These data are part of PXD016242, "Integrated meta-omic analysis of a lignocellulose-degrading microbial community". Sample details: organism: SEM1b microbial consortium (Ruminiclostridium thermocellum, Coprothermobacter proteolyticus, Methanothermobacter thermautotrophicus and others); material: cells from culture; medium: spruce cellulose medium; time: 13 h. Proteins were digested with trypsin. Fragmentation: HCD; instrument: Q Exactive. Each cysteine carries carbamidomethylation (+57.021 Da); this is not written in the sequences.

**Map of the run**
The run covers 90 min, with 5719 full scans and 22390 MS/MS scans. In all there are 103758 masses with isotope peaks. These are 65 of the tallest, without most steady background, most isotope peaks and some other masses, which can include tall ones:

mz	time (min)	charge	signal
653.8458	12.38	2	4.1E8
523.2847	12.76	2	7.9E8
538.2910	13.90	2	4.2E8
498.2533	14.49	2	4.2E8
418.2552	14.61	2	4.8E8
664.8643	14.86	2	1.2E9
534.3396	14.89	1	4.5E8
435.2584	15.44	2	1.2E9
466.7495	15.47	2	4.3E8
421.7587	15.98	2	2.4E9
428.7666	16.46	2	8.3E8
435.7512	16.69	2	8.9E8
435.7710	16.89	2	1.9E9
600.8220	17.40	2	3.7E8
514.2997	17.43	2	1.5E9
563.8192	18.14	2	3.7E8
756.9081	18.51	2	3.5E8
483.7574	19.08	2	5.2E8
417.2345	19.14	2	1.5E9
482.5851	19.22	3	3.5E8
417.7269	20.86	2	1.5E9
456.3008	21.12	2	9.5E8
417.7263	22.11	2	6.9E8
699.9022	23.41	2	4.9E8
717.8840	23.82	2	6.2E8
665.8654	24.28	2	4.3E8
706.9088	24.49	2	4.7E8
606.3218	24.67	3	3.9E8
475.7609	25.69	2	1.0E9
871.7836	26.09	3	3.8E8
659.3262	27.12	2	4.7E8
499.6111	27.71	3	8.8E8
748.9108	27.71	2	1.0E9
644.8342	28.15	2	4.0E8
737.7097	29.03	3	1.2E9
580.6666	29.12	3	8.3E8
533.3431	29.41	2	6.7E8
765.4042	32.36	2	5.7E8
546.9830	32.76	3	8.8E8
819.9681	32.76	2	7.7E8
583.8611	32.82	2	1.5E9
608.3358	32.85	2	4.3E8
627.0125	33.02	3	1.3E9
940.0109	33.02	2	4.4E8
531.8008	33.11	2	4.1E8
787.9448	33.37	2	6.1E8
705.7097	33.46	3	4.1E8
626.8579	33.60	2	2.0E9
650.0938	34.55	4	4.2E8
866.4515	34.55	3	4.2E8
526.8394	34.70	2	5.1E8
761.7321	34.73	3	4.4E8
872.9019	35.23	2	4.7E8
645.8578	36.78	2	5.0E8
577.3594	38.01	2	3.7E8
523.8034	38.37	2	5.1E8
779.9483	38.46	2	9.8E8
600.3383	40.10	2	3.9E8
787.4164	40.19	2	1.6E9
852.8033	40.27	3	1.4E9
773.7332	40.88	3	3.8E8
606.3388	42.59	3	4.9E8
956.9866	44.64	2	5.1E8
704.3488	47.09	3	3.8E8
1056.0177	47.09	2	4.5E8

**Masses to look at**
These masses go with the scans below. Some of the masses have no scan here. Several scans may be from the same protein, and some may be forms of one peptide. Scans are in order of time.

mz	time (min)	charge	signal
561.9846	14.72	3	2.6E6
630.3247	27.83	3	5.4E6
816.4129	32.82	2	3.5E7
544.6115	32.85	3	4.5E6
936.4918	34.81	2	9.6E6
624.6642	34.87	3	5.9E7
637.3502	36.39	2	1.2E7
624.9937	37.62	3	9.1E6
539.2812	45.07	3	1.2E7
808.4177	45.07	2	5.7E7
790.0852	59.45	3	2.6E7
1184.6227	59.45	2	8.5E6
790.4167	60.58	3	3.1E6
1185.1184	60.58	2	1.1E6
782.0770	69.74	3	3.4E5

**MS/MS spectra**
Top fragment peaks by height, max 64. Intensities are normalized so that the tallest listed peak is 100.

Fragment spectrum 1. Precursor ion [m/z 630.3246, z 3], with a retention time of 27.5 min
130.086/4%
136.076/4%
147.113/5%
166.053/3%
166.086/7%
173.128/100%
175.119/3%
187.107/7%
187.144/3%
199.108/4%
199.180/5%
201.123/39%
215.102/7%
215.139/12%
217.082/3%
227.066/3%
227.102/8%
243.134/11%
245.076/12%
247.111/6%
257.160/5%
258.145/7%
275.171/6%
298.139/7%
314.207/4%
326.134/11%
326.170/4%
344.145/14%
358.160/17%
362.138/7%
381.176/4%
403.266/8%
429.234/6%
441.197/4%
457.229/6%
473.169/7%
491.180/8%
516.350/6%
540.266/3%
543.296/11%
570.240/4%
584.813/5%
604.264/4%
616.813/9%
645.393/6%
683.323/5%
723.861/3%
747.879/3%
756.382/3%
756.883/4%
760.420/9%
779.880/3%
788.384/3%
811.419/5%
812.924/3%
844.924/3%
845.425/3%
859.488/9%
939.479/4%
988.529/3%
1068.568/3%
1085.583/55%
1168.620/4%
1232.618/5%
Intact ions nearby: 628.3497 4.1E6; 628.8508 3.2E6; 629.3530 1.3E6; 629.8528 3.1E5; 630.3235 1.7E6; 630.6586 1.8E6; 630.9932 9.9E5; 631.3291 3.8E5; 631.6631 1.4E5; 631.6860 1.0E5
Possible sequences:
1) SLIEDVM[Oxidation]PQ[Deamidated]VDELKQK | 0.99
From: Basic membrane protein family protein (COPRO5265_0859, B5Y8V0, Coprothermobacter proteolyticus)
Fragment annotation:
130.086  y1-NH3
147.113  y1
173.128  a2
187.107  int. DV-CO
199.108  int. PQ[Deamidated]-CO
201.123  b2
215.102  int. DV
215.139  int. IE-CO
217.082  int. ED-CO
227.066  int. ED-H2O
227.102  int. PQ[Deamidated]
243.134  int. IE
245.076  int. ED
247.111  int. VM[Oxidation]
257.160  y2-H2O
258.145  y2-NH3
275.171  y2
314.207  b3
326.134  int. EDV-H2O
326.170  int. PQ[Deamidated]V
344.145  int. EDV
358.160  int. IED
362.138  int. DVM[Oxidation]
403.266  y3
441.197  int. PQ[Deamidated]VD
457.229  int. IEDV
491.180  int. EDVM[Oxidation]
516.350  y4
540.266  b5-H2O
543.296  y9++
570.240  int. PQ[Deamidated]VDE
584.813  y10-CH4SO++
616.813  y10++
645.393  y5
683.323  int. PQ[Deamidated]VDEL
723.861  y12++
756.382  y13-CH4SO++
756.883  y13-CH4SO++ M+1
760.420  y6
788.384  y13++
812.924  y14-CH4SO++
844.924  y14++
845.425  y14++ M+1
859.488  y7
988.529  y8
1085.583  y9
1168.620  y10-CH4SO
1232.618  y10

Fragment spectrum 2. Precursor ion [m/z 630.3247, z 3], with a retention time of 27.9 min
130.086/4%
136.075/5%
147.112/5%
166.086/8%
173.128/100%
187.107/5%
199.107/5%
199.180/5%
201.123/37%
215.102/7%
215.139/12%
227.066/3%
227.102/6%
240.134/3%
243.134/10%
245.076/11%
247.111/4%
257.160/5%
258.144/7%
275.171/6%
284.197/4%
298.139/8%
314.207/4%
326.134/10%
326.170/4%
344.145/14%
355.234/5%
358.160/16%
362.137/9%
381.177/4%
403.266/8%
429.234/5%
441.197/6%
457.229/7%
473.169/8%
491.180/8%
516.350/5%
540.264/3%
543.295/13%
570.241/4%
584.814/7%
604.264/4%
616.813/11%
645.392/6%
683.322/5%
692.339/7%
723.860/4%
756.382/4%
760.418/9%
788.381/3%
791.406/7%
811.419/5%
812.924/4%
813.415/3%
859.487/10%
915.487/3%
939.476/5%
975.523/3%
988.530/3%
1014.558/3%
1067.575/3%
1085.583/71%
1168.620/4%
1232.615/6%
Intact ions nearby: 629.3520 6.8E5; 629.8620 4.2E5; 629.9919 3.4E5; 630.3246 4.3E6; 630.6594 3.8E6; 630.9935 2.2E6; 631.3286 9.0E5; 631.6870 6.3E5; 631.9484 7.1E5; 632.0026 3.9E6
The same precursor as scan 1 and at about the same time. The peaks in common include scan 1's y7, y8, y9, y9++, y10, y10++, y12++ and y13++.
Possible sequences:
1) SLIEDVM[Oxidation]PQ[Deamidated]VDELKQK | 0.99
From: Basic membrane protein family protein (COPRO5265_0859, B5Y8V0, Coprothermobacter proteolyticus)
Fragment annotation:
130.086  y1-NH3
147.112  y1
173.128  a2
187.107  int. DV-CO
199.107  int. PQ[Deamidated]-CO
201.123  b2
215.102  int. DV
215.139  int. IE-CO
227.066  int. ED-H2O
227.102  int. PQ[Deamidated]
243.134  int. IE
245.076  int. ED
247.111  int. VM[Oxidation]
257.160  y2-H2O
258.144  y2-NH3
275.171  y2
314.207  b3
326.134  int. EDV-H2O
326.170  int. PQ[Deamidated]V
344.145  int. EDV
358.160  int. IED
362.137  int. DVM[Oxidation]
403.266  y3
441.197  int. PQ[Deamidated]VD
457.229  int. IEDV
491.180  int. EDVM[Oxidation]
516.350  y4
540.264  b5-H2O
543.295  y9++
570.241  int. PQ[Deamidated]VDE
584.814  y10-CH4SO++
616.813  y10++
645.392  y5
683.322  int. PQ[Deamidated]VDEL
723.860  y12++
756.382  y13-CH4SO++
760.418  y6
788.381  y13++
859.487  y7
988.530  y8
1067.575  y9-H2O
1085.583  y9
1168.620  y10-CH4SO
1232.615  y10

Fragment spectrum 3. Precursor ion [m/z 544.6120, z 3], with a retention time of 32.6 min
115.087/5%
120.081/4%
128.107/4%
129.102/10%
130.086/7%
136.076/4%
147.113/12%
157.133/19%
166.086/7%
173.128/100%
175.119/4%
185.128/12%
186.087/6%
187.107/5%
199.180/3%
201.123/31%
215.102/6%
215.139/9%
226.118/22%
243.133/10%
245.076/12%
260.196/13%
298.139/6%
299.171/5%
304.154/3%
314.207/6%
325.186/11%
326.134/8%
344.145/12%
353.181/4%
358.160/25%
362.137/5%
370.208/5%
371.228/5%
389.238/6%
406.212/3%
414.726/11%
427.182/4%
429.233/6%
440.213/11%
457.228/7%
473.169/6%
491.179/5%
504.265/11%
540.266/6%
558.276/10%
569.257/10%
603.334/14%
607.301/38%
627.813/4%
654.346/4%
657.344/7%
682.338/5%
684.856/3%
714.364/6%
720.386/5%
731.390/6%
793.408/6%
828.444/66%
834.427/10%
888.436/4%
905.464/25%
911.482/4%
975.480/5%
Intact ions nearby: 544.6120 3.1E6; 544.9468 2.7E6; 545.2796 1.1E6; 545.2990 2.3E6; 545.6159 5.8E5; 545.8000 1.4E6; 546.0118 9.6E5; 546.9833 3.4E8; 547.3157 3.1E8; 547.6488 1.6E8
Relative to scan 1, the neutral mass is about 257.14 Da lighter. The peaks in common include scan 1's b2, b3 and y1. Moved by the same mass, divided by the ion's charge: that scan's y8 to 731.390 (y6 here), y9 to 828.444 (y7 here), y9++ to 414.726 (y7++ here), y10 to 975.480 (y8 here).
Possible sequences:
1) SLIEDVM[Oxidation]PQVDELK | 0.99
From: Basic membrane protein family protein (COPRO5265_0859, B5Y8V0, Coprothermobacter proteolyticus)
Fragment annotation:
129.102  y1-H2O
130.086  y1-NH3
147.113  y1
173.128  a2
187.107  int. DV-CO
201.123  b2
215.102  int. DV
215.139  int. IE-CO
226.118  int. PQ
243.133  int. IE
245.076  int. ED
260.196  y2
314.207  b3
325.186  int. PQV
326.134  int. EDV-H2O
344.145  int. EDV
358.160  int. IED
362.137  int. DVM[Oxidation]
371.228  y3-H2O
389.238  y3
406.212  y7-NH3++
414.726  y7++
440.213  y11+++
457.228  int. IEDV
491.179  int. EDVM[Oxidation]
504.265  y4
540.266  b5-H2O
558.276  b5
569.257  int. PQVDE
603.334  y5
657.344  b6
682.338  int. PQVDEL
714.364  y6-NH3
731.390  y6
828.444  y7
911.482  y8-CH4SO
975.480  y8

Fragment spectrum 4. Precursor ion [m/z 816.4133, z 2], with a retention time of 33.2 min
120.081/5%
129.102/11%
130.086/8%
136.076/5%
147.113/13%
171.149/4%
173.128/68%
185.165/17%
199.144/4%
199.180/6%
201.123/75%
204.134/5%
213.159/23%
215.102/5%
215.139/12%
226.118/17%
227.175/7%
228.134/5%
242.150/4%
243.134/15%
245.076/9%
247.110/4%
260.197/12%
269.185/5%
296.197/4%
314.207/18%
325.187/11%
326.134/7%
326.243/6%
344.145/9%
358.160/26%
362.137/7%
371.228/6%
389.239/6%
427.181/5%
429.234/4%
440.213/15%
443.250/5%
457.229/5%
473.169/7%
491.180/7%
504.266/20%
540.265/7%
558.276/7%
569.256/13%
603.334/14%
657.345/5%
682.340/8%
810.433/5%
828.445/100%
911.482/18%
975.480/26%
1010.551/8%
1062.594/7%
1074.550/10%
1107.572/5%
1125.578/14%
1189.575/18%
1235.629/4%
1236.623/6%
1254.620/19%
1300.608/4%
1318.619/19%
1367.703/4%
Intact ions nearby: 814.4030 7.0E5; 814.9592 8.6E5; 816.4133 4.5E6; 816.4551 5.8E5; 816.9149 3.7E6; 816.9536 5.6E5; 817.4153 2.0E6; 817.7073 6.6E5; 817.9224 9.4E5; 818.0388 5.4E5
The same neutral mass as scan 3, at another charge. Shared peaks include scan 3's b6, y1, y2, y3, y4, y5, y7 and y8.
Possible sequences:
1) SLIEDVM[Oxidation]PQVDELK | 0.99
From: Basic membrane protein family protein (COPRO5265_0859, B5Y8V0, Coprothermobacter proteolyticus)
Fragment annotation:
129.102  y1-H2O
130.086  y1-NH3
147.113  y1
173.128  a2
199.180  int. LI-CO
201.123  b2
215.102  int. DV
215.139  int. IE-CO
226.118  int. PQ
227.175  int. LI
228.134  int. QV
243.134  int. IE
245.076  int. ED
247.110  int. VM[Oxidation]
260.197  y2
296.197  b3-H2O
314.207  b3
325.187  int. PQV
326.134  int. EDV-H2O
344.145  int. EDV
358.160  int. IED
362.137  int. DVM[Oxidation]
371.228  y3-H2O
389.239  y3
440.213  int. PQVD
443.250  b4
457.229  int. IEDV
491.180  int. EDVM[Oxidation]
504.266  y4
540.265  b5-H2O
558.276  b5
569.256  int. PQVDE
603.334  y5
657.345  b6
682.340  int. PQVDEL
810.433  y7-H2O
828.445  y7
911.482  y8-CH4SO
975.480  y8
1010.551  y9-CH4SO
1074.550  y9
1125.578  y10-CH4SO
1189.575  y10
1254.620  y11-CH4SO
1300.608  y11-H2O
1318.619  y11
1367.703  y12-CH4SO

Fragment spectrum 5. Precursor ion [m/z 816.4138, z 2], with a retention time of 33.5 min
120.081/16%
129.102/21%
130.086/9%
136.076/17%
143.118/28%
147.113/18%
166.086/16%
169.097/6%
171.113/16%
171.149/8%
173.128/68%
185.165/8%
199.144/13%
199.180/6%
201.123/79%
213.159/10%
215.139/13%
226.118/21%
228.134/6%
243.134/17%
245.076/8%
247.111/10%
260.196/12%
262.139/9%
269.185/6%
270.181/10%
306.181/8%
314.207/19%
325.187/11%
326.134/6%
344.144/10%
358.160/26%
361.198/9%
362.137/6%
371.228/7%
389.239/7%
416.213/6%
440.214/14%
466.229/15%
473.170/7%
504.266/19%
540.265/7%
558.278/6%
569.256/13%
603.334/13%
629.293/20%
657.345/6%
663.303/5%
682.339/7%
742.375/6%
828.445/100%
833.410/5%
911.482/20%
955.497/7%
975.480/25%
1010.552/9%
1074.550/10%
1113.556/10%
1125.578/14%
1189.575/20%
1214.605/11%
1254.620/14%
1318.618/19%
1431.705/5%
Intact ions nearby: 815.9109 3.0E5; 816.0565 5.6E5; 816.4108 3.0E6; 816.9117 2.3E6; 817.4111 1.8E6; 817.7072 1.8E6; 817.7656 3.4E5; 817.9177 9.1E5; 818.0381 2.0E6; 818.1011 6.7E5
Same precursor as scan 4 and at about the same time. Recurring here: that scan's y3, y4, y5, y7, y8, y9, y10 and y11.
Possible sequences:
1) SLIEDVM[Oxidation]PQVDELK | 0.99
From: Basic membrane protein family protein (COPRO5265_0859, B5Y8V0, Coprothermobacter proteolyticus)
Fragment annotation:
129.102  y1-H2O
130.086  y1-NH3
147.113  y1
173.128  a2
201.123  b2
215.139  int. IE-CO
226.118  int. PQ
228.134  int. QV
243.134  int. IE
245.076  int. ED
247.111  int. VM[Oxidation]
260.196  y2
314.207  b3
325.187  int. PQV
326.134  int. EDV-H2O
344.144  int. EDV
358.160  int. IED
362.137  int. DVM[Oxidation]
371.228  y3-H2O
389.239  y3
440.214  int. PQVD
504.266  y4
540.265  b5-H2O
558.278  b5
569.256  int. PQVDE
603.334  y5
657.345  b6
682.339  int. PQVDEL
828.445  y7
911.482  y8-CH4SO
975.480  y8
1010.552  y9-CH4SO
1074.550  y9
1125.578  y10-CH4SO
1189.575  y10
1254.620  y11-CH4SO
1318.618  y11
1431.705  y12

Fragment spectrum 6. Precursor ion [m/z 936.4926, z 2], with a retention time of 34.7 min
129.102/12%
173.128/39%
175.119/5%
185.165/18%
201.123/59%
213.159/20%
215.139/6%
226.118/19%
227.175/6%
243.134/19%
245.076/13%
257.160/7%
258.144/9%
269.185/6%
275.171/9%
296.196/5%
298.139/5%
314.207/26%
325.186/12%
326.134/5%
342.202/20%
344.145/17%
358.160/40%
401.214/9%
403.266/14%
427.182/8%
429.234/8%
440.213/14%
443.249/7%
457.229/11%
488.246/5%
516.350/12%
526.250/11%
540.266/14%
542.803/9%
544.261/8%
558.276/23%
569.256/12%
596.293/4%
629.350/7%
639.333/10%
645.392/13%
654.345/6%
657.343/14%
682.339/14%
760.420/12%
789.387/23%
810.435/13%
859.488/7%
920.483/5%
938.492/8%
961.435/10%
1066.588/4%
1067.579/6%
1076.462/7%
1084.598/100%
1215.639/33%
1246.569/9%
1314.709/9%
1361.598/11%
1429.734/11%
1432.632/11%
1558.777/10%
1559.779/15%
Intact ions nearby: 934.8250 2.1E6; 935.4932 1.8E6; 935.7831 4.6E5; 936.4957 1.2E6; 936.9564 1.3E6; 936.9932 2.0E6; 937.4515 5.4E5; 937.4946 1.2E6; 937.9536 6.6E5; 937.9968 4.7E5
Against scan 1, this peptide measures about 16.98 Da lighter. Recurring here: scan 1's b2, b3, y2, y3, y4, y5, y6 and y7. Moved by the same mass: that scan's y10 to 1215.639.
Possible sequences:
1) SLIEDVMPQVDELKQK | 0.99
From: Basic membrane protein family protein (COPRO5265_0859, B5Y8V0, Coprothermobacter proteolyticus)
Fragment annotation:
129.102  y1-H2O
173.128  a2
201.123  b2
215.139  int. IE-CO
226.118  int. PQ
227.175  int. LI
243.134  int. IE
245.076  int. ED
257.160  y2-H2O
258.144  y2-NH3
275.171  y2
296.196  b3-H2O
314.207  b3
325.186  int. PQV
326.134  int. EDV-H2O
344.145  int. EDV
358.160  int. IED
403.266  y3
440.213  int. PQVD
443.249  b4
457.229  int. IEDV
516.350  y4
540.266  b5-H2O
542.803  y9++
558.276  b5
569.256  int. PQVDE
629.350  a6
639.333  b6-H2O
645.392  y5
657.343  b6
682.339  int. PQVDEL
760.420  y6
859.488  y7
1066.588  y9-H2O
1067.579  y9-NH3
1084.598  y9
1215.639  y10
1314.709  y11
1429.734  y12
1558.777  y13
1559.779  y13 M+1

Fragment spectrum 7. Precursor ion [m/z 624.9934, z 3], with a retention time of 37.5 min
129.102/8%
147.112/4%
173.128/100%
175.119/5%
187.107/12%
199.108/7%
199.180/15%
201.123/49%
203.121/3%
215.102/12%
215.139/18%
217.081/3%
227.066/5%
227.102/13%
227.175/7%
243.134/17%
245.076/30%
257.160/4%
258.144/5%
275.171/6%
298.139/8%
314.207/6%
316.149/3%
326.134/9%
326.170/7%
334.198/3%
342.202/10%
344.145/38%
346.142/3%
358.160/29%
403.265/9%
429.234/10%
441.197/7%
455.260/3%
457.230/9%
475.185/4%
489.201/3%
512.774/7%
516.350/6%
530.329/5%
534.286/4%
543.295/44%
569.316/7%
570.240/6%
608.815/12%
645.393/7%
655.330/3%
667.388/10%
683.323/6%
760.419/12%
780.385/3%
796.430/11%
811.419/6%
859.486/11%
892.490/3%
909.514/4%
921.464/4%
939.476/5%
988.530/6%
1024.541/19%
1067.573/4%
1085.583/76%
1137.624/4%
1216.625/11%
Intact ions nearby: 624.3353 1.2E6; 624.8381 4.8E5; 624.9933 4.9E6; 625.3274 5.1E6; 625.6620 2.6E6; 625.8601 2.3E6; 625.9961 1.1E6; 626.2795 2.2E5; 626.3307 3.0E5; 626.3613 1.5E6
Relative to scan 6, the neutral mass is about 0.99 Da heavier. Recurring here: that scan's b2, b3, y2, y3, y4, y5, y6 and y7. Moved by the same mass, divided by the ion's charge: that scan's y9 to 1085.583, y9++ to 543.295, y10 to 1216.625.
Possible sequences:
1) SLIEDVMPQ[Deamidated]VDELKQK | 0.99
From: Basic membrane protein family protein (COPRO5265_0859, B5Y8V0, Coprothermobacter proteolyticus)
Fragment annotation:
129.102  y1-H2O
147.112  y1
173.128  a2
187.107  int. DV-CO
199.108  int. PQ[Deamidated]-CO
199.180  int. LI-CO
201.123  b2
215.102  int. DV
215.139  int. IE-CO
217.081  int. ED-CO
227.066  int. ED-H2O
227.102  int. PQ[Deamidated]
227.175  int. LI
243.134  int. IE
245.076  int. ED
257.160  y2-H2O
258.144  y2-NH3
275.171  y2
314.207  b3
326.134  int. EDV-H2O
326.170  int. PQ[Deamidated]V
344.145  int. EDV
346.142  int. DVM
358.160  int. IED
403.265  y3
441.197  int. PQ[Deamidated]VD
457.230  int. IEDV
475.185  int. EDVM
516.350  y4
534.286  y9-H2O++
543.295  y9++
570.240  int. PQ[Deamidated]VDE
608.815  y10++
645.393  y5
683.323  int. PQ[Deamidated]VDEL
760.419  y6
780.385  y13++
859.486  y7
988.530  y8
1067.573  y9-H2O
1085.583  y9
1216.625  y10

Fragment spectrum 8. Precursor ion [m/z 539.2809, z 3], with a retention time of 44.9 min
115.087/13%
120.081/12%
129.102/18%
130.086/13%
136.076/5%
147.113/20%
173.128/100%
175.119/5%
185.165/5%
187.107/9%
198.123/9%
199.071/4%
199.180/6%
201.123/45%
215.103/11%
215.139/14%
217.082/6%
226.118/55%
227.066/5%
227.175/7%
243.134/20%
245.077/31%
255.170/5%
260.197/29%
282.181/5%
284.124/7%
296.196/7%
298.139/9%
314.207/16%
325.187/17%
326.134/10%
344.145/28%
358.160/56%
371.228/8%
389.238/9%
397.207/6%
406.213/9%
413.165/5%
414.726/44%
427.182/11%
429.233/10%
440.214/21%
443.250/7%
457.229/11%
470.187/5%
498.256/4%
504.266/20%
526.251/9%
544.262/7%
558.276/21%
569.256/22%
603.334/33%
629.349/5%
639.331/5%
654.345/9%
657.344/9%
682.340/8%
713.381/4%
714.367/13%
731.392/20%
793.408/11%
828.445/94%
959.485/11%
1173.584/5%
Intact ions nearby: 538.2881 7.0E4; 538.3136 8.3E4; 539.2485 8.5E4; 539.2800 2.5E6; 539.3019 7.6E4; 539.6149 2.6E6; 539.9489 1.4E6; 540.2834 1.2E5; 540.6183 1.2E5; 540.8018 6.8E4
Against scan 4, the neutral mass is about 15.99 Da lighter. The peaks in common include that scan's b5, b6, y1, y2, y3, y4, y5 and y7. Shifted by that mass: scan 4's y8 to 959.485, y10 to 1173.584.
Possible sequences:
1) SLIEDVMPQVDELK | 0.99
From: Basic membrane protein family protein (COPRO5265_0859, B5Y8V0, Coprothermobacter proteolyticus)
Fragment annotation:
129.102  y1-H2O
130.086  y1-NH3
147.113  y1
173.128  a2
187.107  int. DV-CO
198.123  int. PQ-CO
199.180  int. LI-CO
201.123  b2
215.103  int. DV
215.139  int. IE-CO
217.082  int. ED-CO
226.118  int. PQ
227.066  int. ED-H2O
227.175  int. LI
243.134  int. IE
245.077  int. ED
260.197  y2
296.196  b3-H2O
314.207  b3
325.187  int. PQV
326.134  int. EDV-H2O
344.145  int. EDV
358.160  int. IED
371.228  y3-H2O
389.238  y3
406.213  y7-NH3++
414.726  y7++
440.214  int. PQVD
443.250  b4
457.229  int. IEDV
504.266  y4
558.276  b5
569.256  int. PQVDE
603.334  y5
629.349  a6
639.331  b6-H2O
657.344  b6
682.340  int. PQVDEL
713.381  y6-H2O
714.367  y6-NH3
731.392  y6
828.445  y7
959.485  y8
1173.584  y10

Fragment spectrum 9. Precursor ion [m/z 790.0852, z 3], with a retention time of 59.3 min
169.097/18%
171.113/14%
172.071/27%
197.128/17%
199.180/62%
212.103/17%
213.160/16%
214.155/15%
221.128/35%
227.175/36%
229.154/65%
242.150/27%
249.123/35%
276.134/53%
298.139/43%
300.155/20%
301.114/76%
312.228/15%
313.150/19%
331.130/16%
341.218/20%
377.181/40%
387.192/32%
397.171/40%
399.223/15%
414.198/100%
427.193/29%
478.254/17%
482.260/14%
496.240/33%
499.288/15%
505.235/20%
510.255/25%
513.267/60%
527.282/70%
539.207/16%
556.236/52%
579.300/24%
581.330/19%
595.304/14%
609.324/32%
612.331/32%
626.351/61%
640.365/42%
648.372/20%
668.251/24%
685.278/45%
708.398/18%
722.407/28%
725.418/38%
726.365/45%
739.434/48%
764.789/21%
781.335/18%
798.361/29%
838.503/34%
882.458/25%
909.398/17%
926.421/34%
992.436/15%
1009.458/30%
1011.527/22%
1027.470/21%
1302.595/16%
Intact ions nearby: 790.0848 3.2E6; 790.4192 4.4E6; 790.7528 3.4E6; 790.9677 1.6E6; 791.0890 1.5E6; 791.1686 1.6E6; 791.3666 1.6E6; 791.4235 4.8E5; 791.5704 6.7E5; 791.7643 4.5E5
Possible sequences:
1) IINGEIVVPTNNEELQTFQLP | 0.90
From: Basic membrane protein family protein (COPRO5265_0859, B5Y8V0, Coprothermobacter proteolyticus)
Fragment annotation:
199.180  a2
227.175  b2
229.154  y2
300.155  int. GEI
301.114  int. NGE
312.228  int. IVV
313.150  int. PTN
341.218  b3
377.181  int. QTF
399.223  int. GEIV
414.198  int. INGE
427.193  int. PTNN
499.288  a5
510.255  b5-NH3
527.282  b5
556.236  int. PTNNE
640.365  b6
685.278  int. PTNNEE
722.407  b7-NH3
739.434  b7
838.503  b8

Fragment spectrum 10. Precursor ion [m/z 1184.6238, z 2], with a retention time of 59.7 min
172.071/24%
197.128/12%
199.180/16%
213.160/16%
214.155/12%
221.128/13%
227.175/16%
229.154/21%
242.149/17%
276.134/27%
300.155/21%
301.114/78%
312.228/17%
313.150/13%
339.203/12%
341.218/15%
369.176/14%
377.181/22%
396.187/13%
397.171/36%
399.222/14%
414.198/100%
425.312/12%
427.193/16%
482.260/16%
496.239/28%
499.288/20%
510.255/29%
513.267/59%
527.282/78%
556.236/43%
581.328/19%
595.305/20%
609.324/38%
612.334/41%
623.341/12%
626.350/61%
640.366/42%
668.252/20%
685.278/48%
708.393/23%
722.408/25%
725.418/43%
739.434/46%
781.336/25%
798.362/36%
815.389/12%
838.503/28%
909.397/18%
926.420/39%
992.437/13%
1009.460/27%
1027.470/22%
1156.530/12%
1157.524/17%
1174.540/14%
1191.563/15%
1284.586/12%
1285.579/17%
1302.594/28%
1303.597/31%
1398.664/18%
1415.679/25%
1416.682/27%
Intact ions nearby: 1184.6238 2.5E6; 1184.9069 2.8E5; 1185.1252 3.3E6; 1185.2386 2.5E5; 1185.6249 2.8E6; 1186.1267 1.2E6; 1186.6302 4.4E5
The same neutral mass as scan 9, in a different charge state and at about the same time. Shared peaks include that scan's b2, b3, b5, b6, b7, b8 and y2.
Possible sequences:
1) IINGEIVVPTNNEELQTFQLP | 0.90
From: Basic membrane protein family protein (COPRO5265_0859, B5Y8V0, Coprothermobacter proteolyticus)
Fragment annotation:
199.180  a2
227.175  b2
229.154  y2
300.155  int. GEI
301.114  int. NGE
312.228  int. IVV
313.150  int. PTN
339.203  y3-H2O
341.218  b3
377.181  int. QTF
399.222  int. GEIV
414.198  int. INGE
427.193  int. PTNN
499.288  a5
510.255  b5-NH3
527.282  b5
556.236  int. PTNNE
623.341  b6-NH3
640.366  b6
685.278  int. PTNNEE
722.408  b7-NH3
739.434  b7
838.503  b8
1415.679  y12-H2O
1416.682  y12-H2O M+1

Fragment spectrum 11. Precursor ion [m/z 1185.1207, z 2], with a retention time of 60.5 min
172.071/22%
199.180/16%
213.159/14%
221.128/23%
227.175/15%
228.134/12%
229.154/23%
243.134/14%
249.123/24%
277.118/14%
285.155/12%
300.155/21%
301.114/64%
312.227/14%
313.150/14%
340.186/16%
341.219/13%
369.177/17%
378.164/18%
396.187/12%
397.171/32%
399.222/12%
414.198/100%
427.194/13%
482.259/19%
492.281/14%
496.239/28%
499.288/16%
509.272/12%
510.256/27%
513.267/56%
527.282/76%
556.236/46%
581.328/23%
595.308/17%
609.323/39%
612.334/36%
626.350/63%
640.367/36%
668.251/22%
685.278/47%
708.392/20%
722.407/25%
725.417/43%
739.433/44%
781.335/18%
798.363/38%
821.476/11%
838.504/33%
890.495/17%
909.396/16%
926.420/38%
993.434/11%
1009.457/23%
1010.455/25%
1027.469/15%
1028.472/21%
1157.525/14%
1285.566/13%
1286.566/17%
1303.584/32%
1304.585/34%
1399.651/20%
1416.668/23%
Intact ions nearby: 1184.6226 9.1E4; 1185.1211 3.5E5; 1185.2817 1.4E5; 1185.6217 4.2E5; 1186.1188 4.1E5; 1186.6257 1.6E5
Possible sequences:
1) IINGEIVVPTNNEELQTFQLP picked at isotope +1 | 0.40
2) IINGEIVVPTN[Deamidated]NEELQTFQLP | 0.20
3) IINGEIVVPTNN[Deamidated]EELQTFQLP | 0.15
4) IINGEIVVPTNNEELQ[Deamidated]TFQLP | 0.05
5) anything else | 0.20
A deamidated peptide is hard to tell from a heavier isotope of the unmodified one.
From: Basic membrane protein family protein (COPRO5265_0859, B5Y8V0, Coprothermobacter proteolyticus), if the peptide is right
Fragment annotation for the first candidate:
199.180  a2
227.175  b2
229.154  y2
285.155  int. ING
300.155  int. GEI
301.114  int. NGE
312.227  int. IVV
313.150  int. PTN
340.186  y3-NH3
341.219  b3
399.222  int. GEIV
414.198  int. INGE
427.194  int. PTNN
499.288  a5
509.272  b5-H2O
510.256  b5-NH3
527.282  b5
556.236  int. PTNNE
640.367  b6
685.278  int. PTNNEE
722.407  b7-NH3
739.433  b7
821.476  b8-NH3
838.504  b8
1416.668  y12-NH3

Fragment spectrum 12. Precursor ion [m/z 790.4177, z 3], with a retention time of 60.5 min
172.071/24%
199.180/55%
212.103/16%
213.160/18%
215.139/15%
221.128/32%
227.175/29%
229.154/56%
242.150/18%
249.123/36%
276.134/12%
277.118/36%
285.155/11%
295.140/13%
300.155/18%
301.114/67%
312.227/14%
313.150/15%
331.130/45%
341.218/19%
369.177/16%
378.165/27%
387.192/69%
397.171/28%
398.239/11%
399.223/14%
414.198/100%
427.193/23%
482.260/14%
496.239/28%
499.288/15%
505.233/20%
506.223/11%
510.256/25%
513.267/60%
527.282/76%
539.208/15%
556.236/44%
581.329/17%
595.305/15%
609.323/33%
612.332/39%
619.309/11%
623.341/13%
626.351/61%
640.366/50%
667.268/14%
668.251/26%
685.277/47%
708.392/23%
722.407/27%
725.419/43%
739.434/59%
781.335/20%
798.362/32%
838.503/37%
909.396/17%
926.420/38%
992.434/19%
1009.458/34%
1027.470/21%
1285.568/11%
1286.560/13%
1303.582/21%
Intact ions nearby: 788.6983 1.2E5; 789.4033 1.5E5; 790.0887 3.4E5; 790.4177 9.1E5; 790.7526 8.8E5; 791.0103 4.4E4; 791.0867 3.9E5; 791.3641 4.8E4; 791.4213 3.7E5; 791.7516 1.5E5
Possible sequences:
1) IINGEIVVPTNNEELQTFQLP picked at isotope +1 | 0.75
2) IINGEIVVPTNN[Deamidated]EELQTFQLP | 0.05
3) IINGEIVVPTN[Deamidated]NEELQTFQLP | 0.05
4) anything else | 0.15
A deamidated peptide is hard to tell from a heavier isotope of the unmodified one.
From: Basic membrane protein family protein (COPRO5265_0859, B5Y8V0, Coprothermobacter proteolyticus)
Fragment annotation for the first candidate:
199.180  a2
227.175  b2
229.154  y2
285.155  int. ING
295.140  int. PTN-H2O
300.155  int. GEI
301.114  int. NGE
312.227  int. IVV
313.150  int. PTN
341.218  b3
398.239  b4
399.223  int. GEIV
414.198  int. INGE
427.193  int. PTNN
499.288  a5
510.256  b5-NH3
527.282  b5
556.236  int. PTNNE
623.341  b6-NH3
640.366  b6
685.277  int. PTNNEE
722.407  b7-NH3
739.434  b7
838.503  b8

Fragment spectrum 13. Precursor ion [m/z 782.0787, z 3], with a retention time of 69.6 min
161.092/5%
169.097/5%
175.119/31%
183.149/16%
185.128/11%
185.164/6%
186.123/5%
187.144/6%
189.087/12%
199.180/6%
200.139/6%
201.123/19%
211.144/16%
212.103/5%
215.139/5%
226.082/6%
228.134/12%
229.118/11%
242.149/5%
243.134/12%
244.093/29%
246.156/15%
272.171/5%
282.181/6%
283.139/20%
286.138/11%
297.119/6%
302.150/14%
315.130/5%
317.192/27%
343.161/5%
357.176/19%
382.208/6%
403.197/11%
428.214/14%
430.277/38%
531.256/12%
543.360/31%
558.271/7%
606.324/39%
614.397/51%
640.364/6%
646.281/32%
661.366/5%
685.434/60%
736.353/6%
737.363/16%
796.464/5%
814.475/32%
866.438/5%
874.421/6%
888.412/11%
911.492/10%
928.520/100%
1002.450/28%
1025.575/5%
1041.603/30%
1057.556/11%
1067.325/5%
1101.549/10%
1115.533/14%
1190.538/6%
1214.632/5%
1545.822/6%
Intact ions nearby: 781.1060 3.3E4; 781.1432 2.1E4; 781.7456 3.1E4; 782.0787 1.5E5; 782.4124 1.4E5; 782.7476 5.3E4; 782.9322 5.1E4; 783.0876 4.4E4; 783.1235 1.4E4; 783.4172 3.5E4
Possible sequences:
1) STPGFTGADLENLLNEAALLAAR | 0.99
From: ATP-dependent zinc metalloprotease FtsH (ftsH, A3DHM6, Acetivibrio thermocellus)
Fragment annotation:
161.092  a2
175.119  y1
185.128  int. AL
189.087  b2
200.139  int. NL-CO
201.123  int. DL-CO
215.139  int. LE-CO
226.082  int. EN-H2O
228.134  int. NL
229.118  int. DL
243.134  int. LE
244.093  int. EN
246.156  y2
286.138  b3
297.119  int. NEA-H2O
302.150  int. PGF
315.130  int. NEA
317.192  y3
343.161  b4
357.176  int. LEN
403.197  int. TPGF
428.214  int. LNEA
430.277  y4
531.256  int. PGFTGA
543.360  y5
614.397  y6
685.434  y7
796.464  y8-H2O
814.475  y8
911.492  y9-NH3
928.520  y9
1041.603  y10
1190.538  b12

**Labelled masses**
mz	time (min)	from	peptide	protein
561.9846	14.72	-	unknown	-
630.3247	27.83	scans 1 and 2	SLIEDVM[Oxidation]PQ[Deamidated]VDELKQK	Basic membrane protein family protein (B5Y8V0)
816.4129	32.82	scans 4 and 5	SLIEDVM[Oxidation]PQVDELK	Basic membrane protein family protein (B5Y8V0)
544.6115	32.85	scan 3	SLIEDVM[Oxidation]PQVDELK	Basic membrane protein family protein (B5Y8V0)
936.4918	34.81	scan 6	SLIEDVMPQVDELKQK	Basic membrane protein family protein (B5Y8V0)
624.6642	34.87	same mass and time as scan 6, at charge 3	SLIEDVMPQVDELKQK	Basic membrane protein family protein (B5Y8V0)
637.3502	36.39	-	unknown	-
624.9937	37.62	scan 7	SLIEDVMPQ[Deamidated]VDELKQK	Basic membrane protein family protein (B5Y8V0)
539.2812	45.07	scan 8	SLIEDVMPQVDELK	Basic membrane protein family protein (B5Y8V0)
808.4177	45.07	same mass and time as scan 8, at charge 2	SLIEDVMPQVDELK	Basic membrane protein family protein (B5Y8V0)
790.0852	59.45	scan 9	IINGEIVVPTNNEELQTFQLP	Basic membrane protein family protein (B5Y8V0)
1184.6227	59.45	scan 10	IINGEIVVPTNNEELQTFQLP	Basic membrane protein family protein (B5Y8V0)
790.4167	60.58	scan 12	IINGEIVVPTNNEELQTFQLP picked at isotope +1 (uncertain)	Basic membrane protein family protein (B5Y8V0)
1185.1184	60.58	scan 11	IINGEIVVPTNNEELQTFQLP picked at isotope +1 (only a guess)	Basic membrane protein family protein (B5Y8V0), if the peptide is right
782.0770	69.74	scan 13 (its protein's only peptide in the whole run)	STPGFTGADLENLLNEAALLAAR	ftsH (rests on one peptide)

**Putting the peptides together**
- Scans 1, 2, 3, 4, 5, 6, 7, 8, 9, 10 and 12: 3 peptides of Basic membrane protein family protein (COPRO5265_0859, B5Y8V0, Coprothermobacter proteolyticus). These scans cover residues 347-383 of its 383 residues. Scan 11 may belong here too.